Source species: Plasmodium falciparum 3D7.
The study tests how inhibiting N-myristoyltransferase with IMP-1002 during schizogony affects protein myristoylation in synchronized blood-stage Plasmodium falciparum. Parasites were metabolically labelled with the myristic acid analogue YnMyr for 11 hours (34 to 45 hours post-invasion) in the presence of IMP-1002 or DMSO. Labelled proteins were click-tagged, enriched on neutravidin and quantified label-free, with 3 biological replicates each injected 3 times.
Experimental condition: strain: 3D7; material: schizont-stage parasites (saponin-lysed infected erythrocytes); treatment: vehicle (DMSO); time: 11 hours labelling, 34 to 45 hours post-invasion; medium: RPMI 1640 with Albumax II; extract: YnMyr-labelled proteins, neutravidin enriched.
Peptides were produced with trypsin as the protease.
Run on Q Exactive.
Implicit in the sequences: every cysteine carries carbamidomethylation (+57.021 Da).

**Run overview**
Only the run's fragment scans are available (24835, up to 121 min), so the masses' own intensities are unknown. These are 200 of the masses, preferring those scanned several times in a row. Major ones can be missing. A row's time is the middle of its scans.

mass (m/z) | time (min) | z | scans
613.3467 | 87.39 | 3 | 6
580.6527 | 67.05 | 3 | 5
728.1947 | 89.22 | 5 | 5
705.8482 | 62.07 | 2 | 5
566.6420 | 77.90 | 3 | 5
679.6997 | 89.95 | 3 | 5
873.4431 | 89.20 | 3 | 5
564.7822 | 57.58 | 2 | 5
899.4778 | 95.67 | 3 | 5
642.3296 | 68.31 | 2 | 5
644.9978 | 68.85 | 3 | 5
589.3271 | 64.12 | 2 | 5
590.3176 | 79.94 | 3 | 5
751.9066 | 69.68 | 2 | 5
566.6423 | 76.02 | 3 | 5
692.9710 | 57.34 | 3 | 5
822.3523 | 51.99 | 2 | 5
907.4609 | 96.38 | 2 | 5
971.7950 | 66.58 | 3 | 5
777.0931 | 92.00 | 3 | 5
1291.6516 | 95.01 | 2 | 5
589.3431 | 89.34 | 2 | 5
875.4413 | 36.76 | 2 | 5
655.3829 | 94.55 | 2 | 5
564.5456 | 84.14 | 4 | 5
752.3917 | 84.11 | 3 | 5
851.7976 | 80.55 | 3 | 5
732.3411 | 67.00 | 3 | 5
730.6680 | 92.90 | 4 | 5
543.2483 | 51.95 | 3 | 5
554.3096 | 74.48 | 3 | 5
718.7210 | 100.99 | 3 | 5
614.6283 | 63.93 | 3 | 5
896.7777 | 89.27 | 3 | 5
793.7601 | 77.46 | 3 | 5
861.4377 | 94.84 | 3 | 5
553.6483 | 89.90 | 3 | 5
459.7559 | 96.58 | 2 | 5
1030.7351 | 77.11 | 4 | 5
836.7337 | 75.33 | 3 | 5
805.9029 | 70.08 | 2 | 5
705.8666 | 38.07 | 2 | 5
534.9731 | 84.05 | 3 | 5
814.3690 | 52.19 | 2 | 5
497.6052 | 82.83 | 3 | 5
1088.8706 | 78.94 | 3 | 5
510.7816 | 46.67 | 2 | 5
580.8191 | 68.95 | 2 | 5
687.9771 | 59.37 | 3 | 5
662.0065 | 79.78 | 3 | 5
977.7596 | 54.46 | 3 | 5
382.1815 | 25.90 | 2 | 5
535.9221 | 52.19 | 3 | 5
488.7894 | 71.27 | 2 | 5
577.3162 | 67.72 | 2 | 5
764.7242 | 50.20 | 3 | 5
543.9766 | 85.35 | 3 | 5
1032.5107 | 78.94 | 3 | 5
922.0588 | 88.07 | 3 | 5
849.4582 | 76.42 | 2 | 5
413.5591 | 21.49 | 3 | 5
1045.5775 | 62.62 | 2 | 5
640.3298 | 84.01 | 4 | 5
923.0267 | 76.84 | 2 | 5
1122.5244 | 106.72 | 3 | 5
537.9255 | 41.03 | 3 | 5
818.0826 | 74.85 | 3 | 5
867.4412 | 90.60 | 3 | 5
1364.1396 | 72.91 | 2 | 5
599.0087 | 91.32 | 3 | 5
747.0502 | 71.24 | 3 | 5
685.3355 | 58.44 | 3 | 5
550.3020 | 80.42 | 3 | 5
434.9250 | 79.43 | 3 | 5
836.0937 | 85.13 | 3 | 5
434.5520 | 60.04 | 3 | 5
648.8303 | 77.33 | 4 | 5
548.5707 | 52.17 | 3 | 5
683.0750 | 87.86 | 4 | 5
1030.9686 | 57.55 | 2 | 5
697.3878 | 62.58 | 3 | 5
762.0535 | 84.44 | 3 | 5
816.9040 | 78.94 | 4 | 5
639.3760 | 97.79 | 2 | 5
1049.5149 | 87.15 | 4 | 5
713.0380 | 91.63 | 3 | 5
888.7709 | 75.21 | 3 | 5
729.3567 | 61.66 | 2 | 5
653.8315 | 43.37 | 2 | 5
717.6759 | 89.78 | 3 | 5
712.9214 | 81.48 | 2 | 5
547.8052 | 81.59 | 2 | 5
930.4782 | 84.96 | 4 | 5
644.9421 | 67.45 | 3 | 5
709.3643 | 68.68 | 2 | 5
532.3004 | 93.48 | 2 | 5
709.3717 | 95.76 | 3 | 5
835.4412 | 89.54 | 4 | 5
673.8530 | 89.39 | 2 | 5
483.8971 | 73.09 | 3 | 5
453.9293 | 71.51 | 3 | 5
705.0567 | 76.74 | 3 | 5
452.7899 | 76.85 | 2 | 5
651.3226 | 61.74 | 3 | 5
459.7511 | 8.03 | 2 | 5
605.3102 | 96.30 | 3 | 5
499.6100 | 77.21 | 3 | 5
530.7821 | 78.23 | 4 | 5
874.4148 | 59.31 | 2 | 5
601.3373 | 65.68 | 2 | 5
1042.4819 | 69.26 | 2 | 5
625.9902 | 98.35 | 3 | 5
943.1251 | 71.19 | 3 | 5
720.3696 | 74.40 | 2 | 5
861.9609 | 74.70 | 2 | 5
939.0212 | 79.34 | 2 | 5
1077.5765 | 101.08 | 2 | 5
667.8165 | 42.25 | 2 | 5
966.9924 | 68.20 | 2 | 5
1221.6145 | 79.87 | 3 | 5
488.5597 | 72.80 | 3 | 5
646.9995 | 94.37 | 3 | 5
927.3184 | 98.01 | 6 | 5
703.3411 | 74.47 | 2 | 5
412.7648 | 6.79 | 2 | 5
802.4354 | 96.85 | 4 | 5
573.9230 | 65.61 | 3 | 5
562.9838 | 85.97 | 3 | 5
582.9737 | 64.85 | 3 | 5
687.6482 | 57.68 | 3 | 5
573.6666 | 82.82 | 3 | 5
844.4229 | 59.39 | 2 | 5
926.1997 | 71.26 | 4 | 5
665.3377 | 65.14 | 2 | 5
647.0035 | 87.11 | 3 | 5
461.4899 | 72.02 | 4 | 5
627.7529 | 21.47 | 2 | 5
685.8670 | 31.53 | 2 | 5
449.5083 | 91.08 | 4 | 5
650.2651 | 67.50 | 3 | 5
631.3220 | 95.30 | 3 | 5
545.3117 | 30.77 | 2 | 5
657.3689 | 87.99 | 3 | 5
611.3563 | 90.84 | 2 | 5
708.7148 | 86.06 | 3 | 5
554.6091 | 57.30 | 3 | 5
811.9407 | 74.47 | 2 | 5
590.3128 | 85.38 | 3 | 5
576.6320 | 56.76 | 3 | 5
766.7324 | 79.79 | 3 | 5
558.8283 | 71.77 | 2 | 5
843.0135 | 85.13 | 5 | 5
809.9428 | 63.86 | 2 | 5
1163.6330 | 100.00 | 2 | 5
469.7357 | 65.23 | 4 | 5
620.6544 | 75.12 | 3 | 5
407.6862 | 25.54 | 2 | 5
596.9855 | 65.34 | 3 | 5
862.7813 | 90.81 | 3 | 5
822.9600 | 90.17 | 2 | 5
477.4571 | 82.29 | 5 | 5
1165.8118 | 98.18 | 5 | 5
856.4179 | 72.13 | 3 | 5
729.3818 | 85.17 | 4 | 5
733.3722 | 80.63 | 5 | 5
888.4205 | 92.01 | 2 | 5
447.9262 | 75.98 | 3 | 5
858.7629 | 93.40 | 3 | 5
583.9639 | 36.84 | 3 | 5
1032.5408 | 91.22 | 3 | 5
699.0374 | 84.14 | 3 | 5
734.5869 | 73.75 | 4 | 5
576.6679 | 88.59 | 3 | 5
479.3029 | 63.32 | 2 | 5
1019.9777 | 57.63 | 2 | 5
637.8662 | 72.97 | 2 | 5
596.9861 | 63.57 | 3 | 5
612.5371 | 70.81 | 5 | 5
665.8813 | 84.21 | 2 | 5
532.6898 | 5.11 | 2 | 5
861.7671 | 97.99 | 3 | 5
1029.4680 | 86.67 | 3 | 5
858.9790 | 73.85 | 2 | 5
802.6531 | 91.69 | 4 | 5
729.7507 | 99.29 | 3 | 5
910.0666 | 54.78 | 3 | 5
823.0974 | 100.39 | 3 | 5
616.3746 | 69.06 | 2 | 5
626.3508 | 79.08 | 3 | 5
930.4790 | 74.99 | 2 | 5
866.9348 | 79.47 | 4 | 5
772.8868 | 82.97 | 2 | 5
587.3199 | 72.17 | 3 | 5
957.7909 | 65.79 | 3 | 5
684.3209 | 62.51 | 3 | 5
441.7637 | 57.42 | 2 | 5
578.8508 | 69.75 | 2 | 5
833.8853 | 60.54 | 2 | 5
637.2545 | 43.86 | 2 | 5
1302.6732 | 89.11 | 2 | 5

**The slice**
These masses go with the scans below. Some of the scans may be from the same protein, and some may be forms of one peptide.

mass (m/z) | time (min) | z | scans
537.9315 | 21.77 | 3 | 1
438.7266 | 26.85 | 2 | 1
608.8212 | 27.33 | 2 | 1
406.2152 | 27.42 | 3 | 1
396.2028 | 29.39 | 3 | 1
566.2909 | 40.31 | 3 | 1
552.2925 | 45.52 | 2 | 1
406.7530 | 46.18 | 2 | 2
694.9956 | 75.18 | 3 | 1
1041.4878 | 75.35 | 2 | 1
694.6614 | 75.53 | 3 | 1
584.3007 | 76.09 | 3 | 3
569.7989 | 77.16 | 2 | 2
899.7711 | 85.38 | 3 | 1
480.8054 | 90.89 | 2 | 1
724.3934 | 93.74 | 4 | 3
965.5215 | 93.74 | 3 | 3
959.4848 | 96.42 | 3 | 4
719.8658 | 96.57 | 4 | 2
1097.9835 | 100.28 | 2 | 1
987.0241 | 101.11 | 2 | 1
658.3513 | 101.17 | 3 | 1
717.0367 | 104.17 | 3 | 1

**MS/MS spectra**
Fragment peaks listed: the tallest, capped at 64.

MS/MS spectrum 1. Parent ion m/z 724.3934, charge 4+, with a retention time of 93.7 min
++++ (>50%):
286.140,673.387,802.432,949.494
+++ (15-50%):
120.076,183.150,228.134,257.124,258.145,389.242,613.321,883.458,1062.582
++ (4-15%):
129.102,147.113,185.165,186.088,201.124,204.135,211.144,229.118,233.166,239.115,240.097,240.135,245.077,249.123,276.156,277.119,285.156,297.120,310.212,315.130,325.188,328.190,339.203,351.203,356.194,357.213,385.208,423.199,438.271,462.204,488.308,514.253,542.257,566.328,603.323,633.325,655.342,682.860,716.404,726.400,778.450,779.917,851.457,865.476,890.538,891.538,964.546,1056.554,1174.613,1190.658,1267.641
Best candidate: GDLVEVIKDSPNPIVQQLFEGQVIEK
ID confidence: 99%
Lower-ranked matches: none
Source protein: Myosin-A (MyoA, Q8IDR3)
Marked peaks: y1 = 147.11 | y2 = 276.16 | y3 = 389.24 | y4 = 488.31 | y6 = 673.39 | y7 = 802.43 | y8 = 949.49 | y9 = 1062.58 | y10 = 1190.66 | b3 = 286.14 | b4 = 385.21 | b5 = 514.25 | b6 = 613.32 | b7 = 726.40 | b10 = 1056.55 | b12 = 1267.64 | b13++ = 682.86 | y1-H2O = 129.10 | y6-H2O++ = 328.19 | b15-H2O++ = 779.92 | a3 = 258.15 | a4 = 357.21 | int. PI-CO = 183.15 | int. GQ = 186.09 | int. DL-CO = 201.12 | int. PI = 211.14 | int. VQ = 228.13 | int. DL = 229.12 | int. FE-CO = 249.12 | int. QQ = 257.12 | int. FE = 277.12 | int. GQV = 285.16 | int. EGQ-H2O = 297.12 | int. PIV = 310.21 | int. EGQ = 315.13 | int. NPI = 325.19 | int. VQQ = 356.19 | int. PIVQ = 438.27 | int. PIVQQ = 566.33

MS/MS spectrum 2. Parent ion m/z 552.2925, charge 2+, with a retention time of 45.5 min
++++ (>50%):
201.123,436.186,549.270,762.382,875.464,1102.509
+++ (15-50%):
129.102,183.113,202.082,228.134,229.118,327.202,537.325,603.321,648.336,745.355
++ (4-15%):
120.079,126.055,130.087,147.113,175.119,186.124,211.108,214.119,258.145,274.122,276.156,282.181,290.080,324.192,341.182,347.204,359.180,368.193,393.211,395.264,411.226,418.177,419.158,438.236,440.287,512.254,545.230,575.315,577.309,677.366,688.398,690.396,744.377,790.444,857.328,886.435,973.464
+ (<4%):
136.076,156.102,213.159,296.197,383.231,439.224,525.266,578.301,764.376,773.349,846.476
Best candidate: EVINVLCEK
ID confidence: 99%
Lower-ranked matches: none
Source protein: Myosin-A (MyoA, Q8IDR3)
Marked peaks: y1 = 147.11 | y2 = 276.16 | y3 = 436.19 | y4 = 549.27 | y5 = 648.34 | y6 = 762.38 | y7 = 875.46 | y7++ = 438.24 | b2 = 229.12 | y1-H2O = 129.10 | y1-NH3 = 130.09 | y2-H2O = 258.15 | y3-H2O = 418.18 | y3-NH3 = 419.16 | y6-H2O = 744.38 | y6-NH3 = 745.36 | b2-H2O = 211.11 | b3-H2O = 324.19 | a2 = 201.12 | int. NV-CO = 186.12 | int. VI = 213.16 | int. NV = 214.12 | int. IN = 228.13 | int. LC = 274.12 | int. CE = 290.08 | int. VIN = 327.20 | int. INVL = 440.29

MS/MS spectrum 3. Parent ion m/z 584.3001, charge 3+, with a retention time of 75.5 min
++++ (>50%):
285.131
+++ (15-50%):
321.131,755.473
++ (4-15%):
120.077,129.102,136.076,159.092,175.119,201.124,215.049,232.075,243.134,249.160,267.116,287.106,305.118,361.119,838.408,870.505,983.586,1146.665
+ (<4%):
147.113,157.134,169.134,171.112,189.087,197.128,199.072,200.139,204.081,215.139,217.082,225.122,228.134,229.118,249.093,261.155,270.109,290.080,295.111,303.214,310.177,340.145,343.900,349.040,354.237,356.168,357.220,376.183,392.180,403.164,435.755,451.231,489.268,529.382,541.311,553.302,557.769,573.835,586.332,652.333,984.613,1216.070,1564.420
Best candidate: ACELMYLDPELIKR
ID confidence: 99%
Lower-ranked matches: none
Source protein: Myosin-A (MyoA, Q8IDR3)
Marked peaks: y1 = 175.12 | y2 = 303.21 | y4 = 529.38 | y6 = 755.47 | y7 = 870.51 | y7++ = 435.76 | y8 = 983.59 | y9 = 1146.67 | y9++ = 573.84 | b2 = 232.08 | b3 = 361.12 | y3-NH3++ = 200.14 | a2 = 204.08 | int. YLD = 392.18 | int. CEL = 403.16 | imm Y = 136.08

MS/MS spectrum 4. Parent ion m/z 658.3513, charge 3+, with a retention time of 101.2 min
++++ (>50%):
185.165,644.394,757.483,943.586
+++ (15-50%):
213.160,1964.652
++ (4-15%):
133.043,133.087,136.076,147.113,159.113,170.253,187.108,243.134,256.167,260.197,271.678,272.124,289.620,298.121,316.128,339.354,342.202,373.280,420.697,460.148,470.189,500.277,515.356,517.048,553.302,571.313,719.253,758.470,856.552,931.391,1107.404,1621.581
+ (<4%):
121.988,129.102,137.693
Best candidate: LVEWENCVSVIEAAILK
ID confidence: 99%
Lower-ranked matches: none
Source protein: Myosin-A (MyoA, Q8IDR3)
Marked peaks: y1 = 147.11 | y2 = 260.20 | y3 = 373.28 | y5 = 515.36 | y6 = 644.39 | y7 = 757.48 | y8 = 856.55 | y9 = 943.59 | b2 = 213.16 | b3 = 342.20 | b7 = 931.39 | y1-H2O = 129.10 | a2 = 185.17 | int. VS-CO = 159.11 | int. VS = 187.11 | int. IE = 243.13 | int. AAI = 256.17 | int. EAA = 272.12 | int. EW-H2O = 298.12 | int. EW = 316.13 | imm C(cam) = 133.04

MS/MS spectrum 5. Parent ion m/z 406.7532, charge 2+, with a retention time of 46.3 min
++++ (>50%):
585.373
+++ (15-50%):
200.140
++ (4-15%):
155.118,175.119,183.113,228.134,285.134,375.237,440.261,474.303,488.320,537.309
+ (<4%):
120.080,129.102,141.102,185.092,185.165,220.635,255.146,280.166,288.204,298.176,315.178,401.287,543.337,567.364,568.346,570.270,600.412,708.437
Best candidate: NIPSLLR
ID confidence: 90%
Lower-ranked matches: none
Source protein: Myosin-A (MyoA, Q8IDR3)
Marked peaks: y1 = 175.12 | y2 = 288.20 | y3 = 401.29 | y4 = 488.32 | y5 = 585.37 | b2 = 228.13 | y5-H2O = 567.36 | y5-NH3 = 568.35 | a2 = 200.14 | int. PS = 185.09 | int. IPS-H2O = 280.17 | int. IPS = 298.18

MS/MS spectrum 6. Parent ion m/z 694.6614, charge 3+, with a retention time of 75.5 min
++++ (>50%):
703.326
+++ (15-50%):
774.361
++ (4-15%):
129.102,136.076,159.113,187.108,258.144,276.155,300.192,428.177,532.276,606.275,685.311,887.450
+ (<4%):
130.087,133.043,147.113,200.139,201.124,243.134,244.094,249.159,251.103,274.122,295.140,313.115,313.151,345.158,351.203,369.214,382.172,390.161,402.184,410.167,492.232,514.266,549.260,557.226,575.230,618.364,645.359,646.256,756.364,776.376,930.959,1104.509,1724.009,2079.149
Best candidate: SVLSYLEDQCLAPGGTDEK
ID confidence: 99%
Lower-ranked matches: none
Source protein: Myosin-A (MyoA, Q8IDR3)
Marked peaks: y1 = 147.11 | y2 = 276.16 | y4 = 492.23 | y6 = 606.28 | y7 = 703.33 | y8 = 774.36 | y9 = 887.45 | b2 = 187.11 | b3 = 300.19 | y1-H2O = 129.10 | y1-NH3 = 130.09 | y2-H2O = 258.14 | y7-H2O = 685.31 | b4-H2O = 369.21 | b5-H2O = 532.28 | b6-H2O = 645.36 | a2 = 159.11 | int. LS = 201.12 | int. LE = 243.13 | int. DQ = 244.09 | int. SY = 251.10 | int. CL = 274.12 | int. PGGT = 313.15 | int. CLA = 345.16 | int. QCL = 402.18 | int. PGGTD = 428.18 | imm C(cam) = 133.04 | imm Y = 136.08

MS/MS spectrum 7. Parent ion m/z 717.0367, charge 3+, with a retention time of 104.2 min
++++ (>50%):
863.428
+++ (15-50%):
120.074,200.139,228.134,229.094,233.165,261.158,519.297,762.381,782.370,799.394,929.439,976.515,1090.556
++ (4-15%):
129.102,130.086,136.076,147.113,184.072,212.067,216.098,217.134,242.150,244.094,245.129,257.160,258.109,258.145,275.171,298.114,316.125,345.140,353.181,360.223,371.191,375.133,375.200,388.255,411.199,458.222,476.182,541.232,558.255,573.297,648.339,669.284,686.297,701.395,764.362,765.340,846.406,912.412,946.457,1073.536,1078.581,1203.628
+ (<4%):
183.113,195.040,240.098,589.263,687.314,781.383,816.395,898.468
Best candidate: NNSLEQLFINITNEMLQK
ID confidence: 99%
Lower-ranked matches: none
Source protein: Myosin-A (MyoA, Q8IDR3)
Marked peaks: y1 = 147.11 | y2 = 275.17 | y3 = 388.26 | y4 = 519.30 | y5 = 648.34 | y6 = 762.38 | y7 = 863.43 | y8 = 976.52 | y9 = 1090.56 | b2 = 229.09 | b3 = 316.13 | b5 = 558.26 | b7 = 799.39 | b8 = 946.46 | y1-H2O = 129.10 | y1-NH3 = 130.09 | y2-H2O = 257.16 | y2-NH3 = 258.15 | y7-NH3 = 846.41 | y9-NH3 = 1073.54 | b2-NH3 = 212.07 | b3-H2O = 298.11 | b4-H2O = 411.20 | b6-NH3 = 669.28 | b7-H2O = 781.38 | b7-NH3 = 782.37 | b8-NH3 = 929.44 | int. IN-CO = 200.14 | int. TN = 216.10 | int. IN = 228.13 | int. LF-CO = 233.17 | int. EQ-H2O = 240.10 | int. QL = 242.15 | int. NE = 244.09 | int. EQ = 258.11 | int. LF = 261.16 | int. TNE = 345.14 | int. LEQ-H2O = 353.18 | int. LEQ = 371.19 | int. NEM = 375.13 | int. FIN = 375.20 | int. SLEQ = 458.22 | int. TNEM = 476.18

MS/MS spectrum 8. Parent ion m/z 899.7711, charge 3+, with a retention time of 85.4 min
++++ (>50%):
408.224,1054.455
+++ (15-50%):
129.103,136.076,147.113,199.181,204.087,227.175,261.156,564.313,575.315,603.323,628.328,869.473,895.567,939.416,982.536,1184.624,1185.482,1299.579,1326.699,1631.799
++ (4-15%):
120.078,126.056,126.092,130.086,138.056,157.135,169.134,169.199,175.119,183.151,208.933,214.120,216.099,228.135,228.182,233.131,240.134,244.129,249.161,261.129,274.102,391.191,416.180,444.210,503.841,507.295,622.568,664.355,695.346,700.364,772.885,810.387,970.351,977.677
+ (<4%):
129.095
Best candidate: LIEKQEAGLSDAAAIMDEDMGVFNK selected as M+2
ID confidence: 99%
Lower-ranked matches: none
Source protein: Myosin-A (MyoA, Q8IDR3)
Marked peaks: y1 = 147.11 | y2 = 261.16 | y3 = 408.22 | y4 = 507.30 | y5 = 564.31 | y6 = 695.35 | y7 = 810.39 | y8 = 939.42 | y9 = 1054.46 | y10 = 1185.48 | b2 = 227.18 | b8 = 869.47 | b11 = 1184.62 | b12++ = 628.33 | b13 = 1326.70 | y1-H2O = 129.10 | y1-NH3 = 130.09 | y2-NH3 = 244.13 | y3-NH3 = 391.19 | a2 = 199.18 | int. AAA = 214.12 | int. SDA = 274.10 | imm F = 120.08

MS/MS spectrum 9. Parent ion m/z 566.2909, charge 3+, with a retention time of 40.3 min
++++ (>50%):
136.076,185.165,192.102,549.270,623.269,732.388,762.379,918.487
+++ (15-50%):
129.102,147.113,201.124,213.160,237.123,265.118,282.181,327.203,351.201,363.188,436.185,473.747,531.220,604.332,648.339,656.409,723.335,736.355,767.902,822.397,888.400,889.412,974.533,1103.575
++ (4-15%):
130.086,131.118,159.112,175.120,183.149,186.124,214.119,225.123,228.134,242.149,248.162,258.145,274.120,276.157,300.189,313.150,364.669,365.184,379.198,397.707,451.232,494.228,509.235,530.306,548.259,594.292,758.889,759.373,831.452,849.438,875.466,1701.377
Compared with scan 2, this peptide measures about 593.28 Da heavier. Shared peaks include that scan's y1, y2, y3, y4, y5, y6 and y7. Shifted by that mass: scan 2's b2 to 822.40 (b7 here).
Best candidate: YTSNKEVINVLCEK
ID confidence: 99%
Lower-ranked matches: none
Source protein: Myosin-A (MyoA, Q8IDR3)
Marked peaks: y1 = 147.11 | y2 = 276.16 | y3 = 436.19 | y4 = 549.27 | y5 = 648.34 | y6 = 762.38 | y7 = 875.47 | y8 = 974.53 | y9 = 1103.58 | b2 = 265.12 | b5 = 594.29 | b6 = 723.34 | b7 = 822.40 | y1-H2O = 129.10 | y1-NH3 = 130.09 | y2-H2O = 258.15 | y13-NH3++ = 758.89 | a2 = 237.12 | int. VI-CO = 185.17 | int. NV-CO = 186.12 | int. VI = 213.16 | int. NV = 214.12 | int. IN = 228.13 | int. LC = 274.12 | int. VIN = 327.20 | imm Y = 136.08

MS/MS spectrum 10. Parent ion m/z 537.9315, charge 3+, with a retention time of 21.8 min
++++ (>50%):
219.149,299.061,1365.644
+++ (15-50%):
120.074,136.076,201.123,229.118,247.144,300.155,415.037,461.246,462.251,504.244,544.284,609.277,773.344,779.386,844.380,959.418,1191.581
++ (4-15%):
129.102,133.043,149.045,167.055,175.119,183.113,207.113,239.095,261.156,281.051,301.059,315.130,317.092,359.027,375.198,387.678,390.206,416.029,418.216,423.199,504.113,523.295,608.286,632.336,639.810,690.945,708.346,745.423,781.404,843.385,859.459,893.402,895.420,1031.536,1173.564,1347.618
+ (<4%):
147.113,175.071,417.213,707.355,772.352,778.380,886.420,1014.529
Best candidate: FVSSCATNLKENNK
ID confidence: 99%
Lower-ranked matches: none
Source protein: Myosin-A (MyoA, Q8IDR3)
Marked peaks: y1 = 147.11 | y2 = 261.16 | y3 = 375.20 | y4 = 504.24 | y5 = 632.34 | y6 = 745.42 | y7 = 859.46 | y10 = 1191.58 | y11++ = 639.81 | y12 = 1365.64 | b2 = 247.14 | y1-H2O = 129.10 | y9-NH3 = 1014.53 | y10-H2O = 1173.56 | a2 = 219.15 | imm C(cam) = 133.04

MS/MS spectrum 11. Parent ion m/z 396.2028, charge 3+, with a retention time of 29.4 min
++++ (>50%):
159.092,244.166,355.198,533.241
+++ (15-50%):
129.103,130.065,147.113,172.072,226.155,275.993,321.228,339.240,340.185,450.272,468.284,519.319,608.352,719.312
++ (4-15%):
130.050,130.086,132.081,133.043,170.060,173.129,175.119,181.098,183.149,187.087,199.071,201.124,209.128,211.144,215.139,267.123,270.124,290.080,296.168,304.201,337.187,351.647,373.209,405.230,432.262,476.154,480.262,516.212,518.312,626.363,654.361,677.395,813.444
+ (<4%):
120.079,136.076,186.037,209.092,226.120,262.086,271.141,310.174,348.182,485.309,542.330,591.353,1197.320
Best candidate: KPLEWCEPK
ID confidence: 99%
Lower-ranked matches: none
Source protein: Myosin-A (MyoA, Q8IDR3)
Marked peaks: y1 = 147.11 | y2 = 244.17 | y3 = 373.21 | y4 = 533.24 | y4++ = 267.12 | b2 = 226.16 | b3 = 339.24 | b4 = 468.28 | b5 = 654.36 | y1-H2O = 129.10 | y1-NH3 = 130.09 | y3-H2O = 355.20 | y4-NH3 = 516.21 | y5-NH3++ = 351.65 | b2-NH3 = 209.13 | b3-H2O = 321.23 | b4-H2O = 450.27 | a5 = 626.36 | int. PL-CO = 183.15 | int. PL = 211.14 | int. CE-CO = 262.09 | int. CE = 290.08 | int. PLE = 340.19 | imm C(cam) = 133.04 | imm W = 159.09

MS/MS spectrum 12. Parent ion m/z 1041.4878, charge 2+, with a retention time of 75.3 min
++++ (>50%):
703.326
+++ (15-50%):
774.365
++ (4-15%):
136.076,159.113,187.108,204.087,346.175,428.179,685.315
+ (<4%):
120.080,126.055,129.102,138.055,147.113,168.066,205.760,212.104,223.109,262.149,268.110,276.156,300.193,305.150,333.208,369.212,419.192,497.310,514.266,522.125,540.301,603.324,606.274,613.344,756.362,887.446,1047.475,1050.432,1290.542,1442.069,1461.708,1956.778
The same neutral mass as scan 6, in a different charge state and at about the same time. The peaks in common include that scan's b2, b3, y1, y2, y6, y7, y8 and y9.
Best candidate: SVLSYLEDQCLAPGGTDEK
ID confidence: 99%
Lower-ranked matches: none
Source protein: Myosin-A (MyoA, Q8IDR3)
Marked peaks: y1 = 147.11 | y2 = 276.16 | y6 = 606.27 | y7 = 703.33 | y8 = 774.37 | y9 = 887.45 | y10 = 1047.48 | b2 = 187.11 | b3 = 300.19 | y1-H2O = 129.10 | y7-H2O = 685.32 | b4-H2O = 369.21 | a2 = 159.11 | int. PGG = 212.10 | int. PGGTD = 428.18 | imm Y = 136.08

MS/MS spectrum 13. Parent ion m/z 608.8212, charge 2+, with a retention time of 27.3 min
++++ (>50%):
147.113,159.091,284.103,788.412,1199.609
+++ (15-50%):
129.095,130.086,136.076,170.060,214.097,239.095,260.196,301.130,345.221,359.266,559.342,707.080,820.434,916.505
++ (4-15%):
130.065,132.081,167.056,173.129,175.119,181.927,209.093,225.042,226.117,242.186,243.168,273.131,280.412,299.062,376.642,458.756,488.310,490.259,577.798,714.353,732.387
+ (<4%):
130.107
Best candidate: WNKNDAEVLK
ID confidence: 99%
Lower-ranked matches: none
Source protein: Myosin-A (MyoA, Q8IDR3)
Marked peaks: y1 = 147.11 | y2 = 260.20 | y3 = 359.27 | y4 = 488.31 | y5 = 559.34 | y7 = 788.41 | y8 = 916.51 | y8++ = 458.76 | b2 = 301.13 | y1-NH3 = 130.09 | y2-H2O = 242.19 | y2-NH3 = 243.17 | b2-NH3 = 284.10 | a2 = 273.13 | imm W = 159.09

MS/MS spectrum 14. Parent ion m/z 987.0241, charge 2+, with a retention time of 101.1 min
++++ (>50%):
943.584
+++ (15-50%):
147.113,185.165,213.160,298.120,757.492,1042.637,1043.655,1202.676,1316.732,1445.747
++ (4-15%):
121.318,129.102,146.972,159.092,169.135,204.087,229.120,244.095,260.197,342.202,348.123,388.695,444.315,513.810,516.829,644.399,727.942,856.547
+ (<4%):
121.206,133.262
The same neutral mass as scan 4, in a different charge state and at about the same time. Recurring here: scan 4's b2, b3, y1, y2, y6, y7, y8 and y9.
Best candidate: LVEWENCVSVIEAAILK
ID confidence: 99%
Lower-ranked matches: none
Source protein: Myosin-A (MyoA, Q8IDR3)
Marked peaks: y1 = 147.11 | y2 = 260.20 | y4 = 444.32 | y6 = 644.40 | y7 = 757.49 | y8 = 856.55 | y9 = 943.58 | y10 = 1042.64 | y11 = 1202.68 | y12 = 1316.73 | y13 = 1445.75 | b2 = 213.16 | b3 = 342.20 | y1-H2O = 129.10 | a2 = 185.17 | int. VE = 229.12 | int. EN = 244.10 | imm W = 159.09

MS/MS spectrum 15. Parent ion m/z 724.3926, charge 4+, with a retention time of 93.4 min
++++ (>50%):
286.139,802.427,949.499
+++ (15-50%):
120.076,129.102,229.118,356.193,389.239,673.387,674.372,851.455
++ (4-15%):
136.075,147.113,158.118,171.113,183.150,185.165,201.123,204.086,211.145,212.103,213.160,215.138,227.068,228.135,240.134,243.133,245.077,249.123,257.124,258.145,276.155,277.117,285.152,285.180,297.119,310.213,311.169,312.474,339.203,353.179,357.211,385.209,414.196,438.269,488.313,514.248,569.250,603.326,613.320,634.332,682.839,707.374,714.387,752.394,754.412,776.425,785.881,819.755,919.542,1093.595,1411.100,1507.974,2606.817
Same precursor as scan 1 and at about the same time. The peaks in common include scan 1's b6, y1, y2, y3, y4, y6, y7 and y8.
Best candidate: GDLVEVIKDSPNPIVQQLFEGQVIEK
ID confidence: 90%
Lower-ranked matches: none
Source protein: Myosin-A (MyoA, Q8IDR3)
Marked peaks: y1 = 147.11 | y2 = 276.16 | y3 = 389.24 | y4 = 488.31 | y6 = 673.39 | y7 = 802.43 | y8 = 949.50 | b3 = 286.14 | b4 = 385.21 | b5 = 514.25 | b6 = 613.32 | b12++ = 634.33 | y1-H2O = 129.10 | a3 = 258.15 | a4 = 357.21 | int. PI-CO = 183.15 | int. LV-CO = 185.17 | int. DL-CO = 201.12 | int. PI = 211.15 | int. PN = 212.10 | int. LV = 213.16 | int. IE-CO = 215.14 | int. VQ = 228.14 | int. DL = 229.12 | int. IE = 243.13 | int. FE-CO = 249.12 | int. QQ = 257.12 | int. FE = 277.12 | int. PIV = 310.21 | int. VQQ = 356.19 | int. EGQV = 414.20 | int. PIVQ = 438.27

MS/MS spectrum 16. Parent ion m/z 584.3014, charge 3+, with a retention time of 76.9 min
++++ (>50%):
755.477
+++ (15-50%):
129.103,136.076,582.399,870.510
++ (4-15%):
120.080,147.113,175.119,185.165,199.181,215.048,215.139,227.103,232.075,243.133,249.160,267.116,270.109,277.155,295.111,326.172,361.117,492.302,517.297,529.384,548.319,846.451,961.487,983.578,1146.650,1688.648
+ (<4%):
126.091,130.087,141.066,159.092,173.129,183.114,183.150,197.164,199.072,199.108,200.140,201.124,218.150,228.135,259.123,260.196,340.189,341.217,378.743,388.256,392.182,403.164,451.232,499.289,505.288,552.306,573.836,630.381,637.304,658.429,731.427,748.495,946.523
Same precursor as scan 3. The peaks in common include that scan's b3, y1, y4, y6, y7, y8, y9 and y9++.
Best candidate: ACELMYLDPELIKR
ID confidence: 99%
Lower-ranked matches: none
Source protein: Myosin-A (MyoA, Q8IDR3)
Marked peaks: y1 = 175.12 | y4 = 529.38 | y5 = 658.43 | y6 = 755.48 | y7 = 870.51 | y8 = 983.58 | y8++ = 492.30 | y9 = 1146.65 | y9++ = 573.84 | b2 = 232.08 | b3 = 361.12 | y3-NH3++ = 200.14 | int. PE-CO = 199.11 | int. EL-CO = 215.14 | int. PE = 227.10 | int. EL = 243.13 | int. YL-CO = 249.16 | int. MY-CO = 267.12 | int. YL = 277.16 | int. MY = 295.11 | int. LDP = 326.17 | int. PEL = 340.19 | int. YLD = 392.18 | int. CEL = 403.16 | imm Y = 136.08

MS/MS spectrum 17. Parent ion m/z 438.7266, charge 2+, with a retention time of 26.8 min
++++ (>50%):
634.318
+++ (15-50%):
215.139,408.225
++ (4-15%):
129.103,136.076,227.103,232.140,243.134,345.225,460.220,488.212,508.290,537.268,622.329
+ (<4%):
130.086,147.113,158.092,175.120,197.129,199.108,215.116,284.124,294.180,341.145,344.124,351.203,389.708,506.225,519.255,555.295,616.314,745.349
Best candidate: IEPEGGFK
ID confidence: 99%
Lower-ranked matches: none
Source protein: Myosin-A (MyoA, Q8IDR3)
Marked peaks: y1 = 147.11 | y2 = 294.18 | y3 = 351.20 | y4 = 408.23 | y5 = 537.27 | y6 = 634.32 | b2 = 243.13 | y1-H2O = 129.10 | y1-NH3 = 130.09 | y5-H2O = 519.26 | y6-H2O = 616.31 | y7-H2O = 745.35 | a2 = 215.14 | int. EP-CO = 199.11 | int. EP = 227.10 | int. PEG = 284.12 | int. PEGG = 341.15 | int. PEGGF = 488.21

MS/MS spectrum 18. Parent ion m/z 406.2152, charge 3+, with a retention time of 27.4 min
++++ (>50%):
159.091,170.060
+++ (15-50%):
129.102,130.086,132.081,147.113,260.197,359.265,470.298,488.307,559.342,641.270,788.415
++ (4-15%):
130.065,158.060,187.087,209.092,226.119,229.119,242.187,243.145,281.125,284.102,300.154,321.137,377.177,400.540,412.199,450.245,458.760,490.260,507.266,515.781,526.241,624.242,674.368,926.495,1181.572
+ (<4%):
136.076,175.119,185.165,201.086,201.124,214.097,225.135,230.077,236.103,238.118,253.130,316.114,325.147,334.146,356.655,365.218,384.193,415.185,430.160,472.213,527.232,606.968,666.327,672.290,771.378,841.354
The same neutral mass as scan 13, at another charge and at about the same time. Recurring here: that scan's y1, y2, y3, y4, y5, y7 and y8++.
Best candidate: WNKNDAEVLK
ID confidence: 99%
Lower-ranked matches: none
Source protein: Myosin-A (MyoA, Q8IDR3)
Marked peaks: y1 = 147.11 | y2 = 260.20 | y3 = 359.27 | y4 = 488.31 | y5 = 559.34 | y6 = 674.37 | y7 = 788.42 | y8++ = 458.76 | y9++ = 515.78 | y1-H2O = 129.10 | y1-NH3 = 130.09 | y2-H2O = 242.19 | y4-H2O = 470.30 | y8-NH3++ = 450.25 | y9-NH3++ = 507.27 | b2-NH3 = 284.10 | b3-NH3 = 412.20 | b4-NH3 = 526.24 | b5-NH3 = 641.27 | b5-NH3++ = 321.14 | b6-NH3++ = 356.66 | b7-NH3 = 841.35 | p-NH3+++ = 400.54 | int. AE = 201.09 | int. EV-CO = 201.12 | int. EV = 229.12 | int. ND = 230.08 | int. NK = 243.15 | int. AEV = 300.15 | int. DAE = 316.11 | int. DAEV = 415.19 | int. NDAE = 430.16 | int. NKND = 472.21 | imm W = 159.09

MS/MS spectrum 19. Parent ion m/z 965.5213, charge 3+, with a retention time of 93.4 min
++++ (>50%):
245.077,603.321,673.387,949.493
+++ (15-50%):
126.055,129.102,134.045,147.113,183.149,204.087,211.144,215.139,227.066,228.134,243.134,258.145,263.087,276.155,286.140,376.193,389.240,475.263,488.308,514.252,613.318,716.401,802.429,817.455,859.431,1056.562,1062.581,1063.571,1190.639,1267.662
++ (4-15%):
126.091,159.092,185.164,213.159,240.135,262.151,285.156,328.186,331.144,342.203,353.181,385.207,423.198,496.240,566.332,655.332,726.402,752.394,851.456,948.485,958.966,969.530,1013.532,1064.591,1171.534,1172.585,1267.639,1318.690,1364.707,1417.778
The same neutral mass as scan 15, at another charge and at about the same time. Shared peaks include that scan's b6, y1, y2, y3, y4, y6, y7 and y8.
Best candidate: GDLVEVIKDSPNPIVQQLFEGQVIEK
ID confidence: 99%
Lower-ranked matches: none
Source protein: Myosin-A (MyoA, Q8IDR3)
Marked peaks: y1 = 147.11 | y2 = 276.16 | y3 = 389.24 | y4 = 488.31 | y6 = 673.39 | y7 = 802.43 | y8 = 949.49 | y9 = 1062.58 | y10 = 1190.64 | y11 = 1318.69 | y12 = 1417.78 | b3 = 286.14 | b4 = 385.21 | b5 = 514.25 | b6 = 613.32 | b7 = 726.40 | b9 = 969.53 | b10 = 1056.56 | b12 = 1267.66 | b13 = 1364.71 | y1-H2O = 129.10 | b5-H2O = 496.24 | a3 = 258.15 | int. PI-CO = 183.15 | int. LV-CO = 185.16 | int. PI = 211.14 | int. LV = 213.16 | int. IE-CO = 215.14 | int. VQ = 228.13 | int. IE = 243.13 | int. GQV = 285.16 | int. DLV = 328.19 | int. LVE = 342.20 | int. PIVQQ = 566.33

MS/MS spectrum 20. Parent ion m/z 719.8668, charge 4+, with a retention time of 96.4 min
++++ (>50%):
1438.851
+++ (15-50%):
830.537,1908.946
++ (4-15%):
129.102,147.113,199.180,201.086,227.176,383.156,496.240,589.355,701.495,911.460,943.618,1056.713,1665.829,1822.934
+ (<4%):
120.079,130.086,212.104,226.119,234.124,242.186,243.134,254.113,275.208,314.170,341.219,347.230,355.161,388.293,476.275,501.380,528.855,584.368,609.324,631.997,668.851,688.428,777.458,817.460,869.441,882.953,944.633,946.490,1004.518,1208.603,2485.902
Best candidate: LLNPNSTEVSGVDDVKDFEEVIESLK
ID confidence: 99%
Lower-ranked matches: none
Source protein: Myosin-A (MyoA, Q8IDR3)
Marked peaks: y1 = 147.11 | y3 = 347.23 | y4 = 476.28 | y5 = 589.36 | y6 = 688.43 | y7 = 817.46 | y10 = 1208.60 | y11++ = 668.85 | y14 = 1665.83 | y15++ = 882.95 | y16++ = 911.46 | y17 = 1908.95 | y18++ = 1004.52 | b2 = 227.18 | b3 = 341.22 | b8 = 869.44 | y1-H2O = 129.10 | y1-NH3 = 130.09 | y2-H2O = 242.19 | a2 = 199.18 | imm F = 120.08

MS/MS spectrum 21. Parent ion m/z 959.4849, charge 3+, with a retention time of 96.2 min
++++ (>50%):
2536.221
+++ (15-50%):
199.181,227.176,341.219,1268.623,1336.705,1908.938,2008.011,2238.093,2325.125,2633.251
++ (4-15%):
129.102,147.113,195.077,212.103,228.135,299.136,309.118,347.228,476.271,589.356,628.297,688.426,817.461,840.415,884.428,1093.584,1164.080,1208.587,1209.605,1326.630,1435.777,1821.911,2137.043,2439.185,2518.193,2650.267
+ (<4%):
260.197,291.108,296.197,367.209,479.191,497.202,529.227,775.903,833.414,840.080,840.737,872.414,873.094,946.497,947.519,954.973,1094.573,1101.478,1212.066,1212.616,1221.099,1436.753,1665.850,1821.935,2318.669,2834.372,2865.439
The same neutral mass as scan 20, in a different charge state and at about the same time. Recurring here: that scan's y3, y4, y5, y6, y7, y10, y14 and y17.
Best candidate: LLNPNSTEVSGVDDVKDFEEVIESLK
ID confidence: 99%
Lower-ranked matches: none
Source protein: Myosin-A (MyoA, Q8IDR3)
Marked peaks: y1 = 147.11 | y2 = 260.20 | y3 = 347.23 | y4 = 476.27 | y5 = 589.36 | y6 = 688.43 | y7 = 817.46 | y8 = 946.50 | y9 = 1093.58 | y10 = 1208.59 | y11 = 1336.71 | y12 = 1435.78 | y13++ = 775.90 | y14 = 1665.85 | y14++ = 833.41 | y16 = 1821.91 | y17 = 1908.94 | y17++ = 954.97 | y18 = 2008.01 | y19 = 2137.04 | y20 = 2238.09 | y21 = 2325.13 | y22 = 2439.19 | y23 = 2536.22 | y23++ = 1268.62 | y24 = 2650.27 | b2 = 227.18 | b3 = 341.22 | b13 = 1326.63 | y1-H2O = 129.10 | y23-H2O = 2518.19 | y24-NH3 = 2633.25 | a2 = 199.18 | int. NP = 212.10 | int. LN = 228.14 | int. PNS = 299.14 | int. PNSTE = 529.23 | int. PNSTEV = 628.30

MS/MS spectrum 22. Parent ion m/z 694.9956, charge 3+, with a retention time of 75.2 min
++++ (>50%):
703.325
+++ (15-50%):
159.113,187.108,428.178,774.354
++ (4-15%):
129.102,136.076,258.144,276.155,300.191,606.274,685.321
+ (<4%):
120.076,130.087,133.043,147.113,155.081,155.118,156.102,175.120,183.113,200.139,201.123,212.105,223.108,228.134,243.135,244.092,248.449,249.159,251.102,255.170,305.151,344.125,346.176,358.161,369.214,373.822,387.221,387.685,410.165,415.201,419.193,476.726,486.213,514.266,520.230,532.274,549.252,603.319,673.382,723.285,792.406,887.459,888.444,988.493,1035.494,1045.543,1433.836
Best candidate: SVLSYLEDQCLAPGGTDEK selected as M+1
ID confidence: 99%
Lower-ranked matches: none
Source protein: Myosin-A (MyoA, Q8IDR3)
Marked peaks: y1 = 147.11 | y2 = 276.16 | y5 = 549.25 | y6 = 606.27 | y7 = 703.33 | y8 = 774.35 | y8++ = 387.69 | b2 = 187.11 | b3 = 300.19 | b4 = 387.22 | b7 = 792.41 | b9 = 1035.49 | y1-H2O = 129.10 | y1-NH3 = 130.09 | y2-H2O = 258.14 | y7-H2O = 685.32 | b4-H2O = 369.21 | b5-H2O = 532.27 | a2 = 159.11 | int. PG = 155.08 | int. LS-H2O = 183.11 | int. LS = 201.12 | int. PGG = 212.11 | int. SY-CO = 223.11 | int. LE = 243.14 | int. DQ = 244.09 | int. SY = 251.10 | int. LED = 358.16 | int. PGGTD = 428.18 | imm C(cam) = 133.04 | imm Y = 136.08

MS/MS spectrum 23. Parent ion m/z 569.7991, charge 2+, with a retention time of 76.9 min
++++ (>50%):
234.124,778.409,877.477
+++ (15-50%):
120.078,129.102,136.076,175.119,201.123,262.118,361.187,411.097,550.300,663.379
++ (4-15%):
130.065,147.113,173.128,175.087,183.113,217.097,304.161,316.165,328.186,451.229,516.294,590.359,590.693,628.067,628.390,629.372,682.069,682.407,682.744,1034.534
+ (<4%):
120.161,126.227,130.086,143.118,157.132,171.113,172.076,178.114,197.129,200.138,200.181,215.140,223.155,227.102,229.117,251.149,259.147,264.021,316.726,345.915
Best candidate: NFVDIVFER
ID confidence: 99%
Lower-ranked matches: none
Source protein: Myosin-A (MyoA, Q8IDR3)
Marked peaks: y1 = 175.12 | y2 = 304.16 | y3 = 451.23 | y4 = 550.30 | y5 = 663.38 | y6 = 778.41 | y7 = 877.48 | b2 = 262.12 | b3 = 361.19 | a2 = 234.12 | int. DI-CO = 201.12 | int. DI = 229.12 | int. VDI = 328.19 | imm F = 120.08

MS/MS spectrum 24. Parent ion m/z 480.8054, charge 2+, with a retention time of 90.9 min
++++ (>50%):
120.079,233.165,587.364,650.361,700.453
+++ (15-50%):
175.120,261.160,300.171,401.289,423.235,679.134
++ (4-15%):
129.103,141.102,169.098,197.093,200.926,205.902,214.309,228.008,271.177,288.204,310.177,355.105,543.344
Best candidate: LFLWIIR
ID confidence: 95%
Lower-ranked matches: none
Source protein: Myosin-A (MyoA, Q8IDR3)
Marked peaks: y1 = 175.12 | y2 = 288.20 | y3 = 401.29 | y4 = 587.36 | y5 = 700.45 | b2 = 261.16 | y2-NH3 = 271.18 | a2 = 233.17 | int. LW = 300.17 | imm F = 120.08

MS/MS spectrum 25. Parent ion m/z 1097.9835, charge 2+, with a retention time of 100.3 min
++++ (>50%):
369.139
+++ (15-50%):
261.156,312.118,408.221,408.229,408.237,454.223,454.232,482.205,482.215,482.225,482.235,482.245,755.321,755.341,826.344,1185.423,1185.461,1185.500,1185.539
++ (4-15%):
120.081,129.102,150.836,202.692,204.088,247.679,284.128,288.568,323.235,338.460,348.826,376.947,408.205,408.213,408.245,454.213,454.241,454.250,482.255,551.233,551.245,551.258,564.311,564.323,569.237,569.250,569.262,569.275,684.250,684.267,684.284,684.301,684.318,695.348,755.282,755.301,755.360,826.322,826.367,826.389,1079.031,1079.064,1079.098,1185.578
Best candidate: [Gln->pyro-Glu]-QEAGLSDAAAIMDEDMGVFNK
ID confidence: 99%
Lower-ranked matches: none
Source protein: Myosin-A (MyoA, Q8IDR3)
Marked peaks: y2 = 261.16 | y3 = 408.22 | y5 = 564.31 | y6 = 695.35 | y10 = 1185.50 | b3 = 312.12 | b4 = 369.14 | b5 = 482.23 | b6 = 569.26 | b7 = 684.28 | b8 = 755.32 | b9 = 826.37 | y1-H2O = 129.10 | b6-H2O = 551.25 | a3 = 284.13 | a5 = 454.23 | imm F = 120.08

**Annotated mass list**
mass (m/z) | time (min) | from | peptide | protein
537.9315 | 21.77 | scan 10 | FVSSCATNLKENNK | MyoA
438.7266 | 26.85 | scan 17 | IEPEGGFK | MyoA
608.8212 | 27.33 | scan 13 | WNKNDAEVLK | MyoA
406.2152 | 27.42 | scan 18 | WNKNDAEVLK | MyoA
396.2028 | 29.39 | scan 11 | KPLEWCEPK | MyoA
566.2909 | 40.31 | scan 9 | YTSNKEVINVLCEK | MyoA
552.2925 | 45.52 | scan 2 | EVINVLCEK | MyoA
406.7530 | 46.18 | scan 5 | NIPSLLR | MyoA
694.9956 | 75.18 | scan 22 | SVLSYLEDQCLAPGGTDEK selected as M+1 | MyoA
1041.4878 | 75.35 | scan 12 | SVLSYLEDQCLAPGGTDEK | MyoA
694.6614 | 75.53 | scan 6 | SVLSYLEDQCLAPGGTDEK | MyoA
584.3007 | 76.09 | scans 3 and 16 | ACELMYLDPELIKR | MyoA
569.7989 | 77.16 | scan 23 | NFVDIVFER | MyoA
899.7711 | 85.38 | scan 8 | LIEKQEAGLSDAAAIMDEDMGVFNK selected as M+2 | MyoA
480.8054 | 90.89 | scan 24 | LFLWIIR | MyoA
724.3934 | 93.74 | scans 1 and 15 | GDLVEVIKDSPNPIVQQLFEGQVIEK | MyoA
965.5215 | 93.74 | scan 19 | GDLVEVIKDSPNPIVQQLFEGQVIEK | MyoA
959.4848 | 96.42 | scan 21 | LLNPNSTEVSGVDDVKDFEEVIESLK | MyoA
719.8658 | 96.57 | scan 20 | LLNPNSTEVSGVDDVKDFEEVIESLK | MyoA
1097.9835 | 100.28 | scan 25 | [Gln->pyro-Glu]-QEAGLSDAAAIMDEDMGVFNK | MyoA
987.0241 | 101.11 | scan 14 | LVEWENCVSVIEAAILK | MyoA
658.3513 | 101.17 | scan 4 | LVEWENCVSVIEAAILK | MyoA
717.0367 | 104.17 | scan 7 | NNSLEQLFINITNEMLQK | MyoA

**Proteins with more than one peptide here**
- Scans 1, 2, 3, 4, 5, 6, 7, 8, 9, 10, 11, 12, 13, 14, 15, 16, 17, 18, 19, 20, 21, 22, 23, 24 and 25: 17 peptides of Myosin-A (MyoA, Q8IDR3). These scans cover residues 315-340, 367-405, 423-432, 443-449, 455-462, 478-504, 521-534, 537-569, 607-632, 674-682, 774-790 and 800-806 of its 818 residues.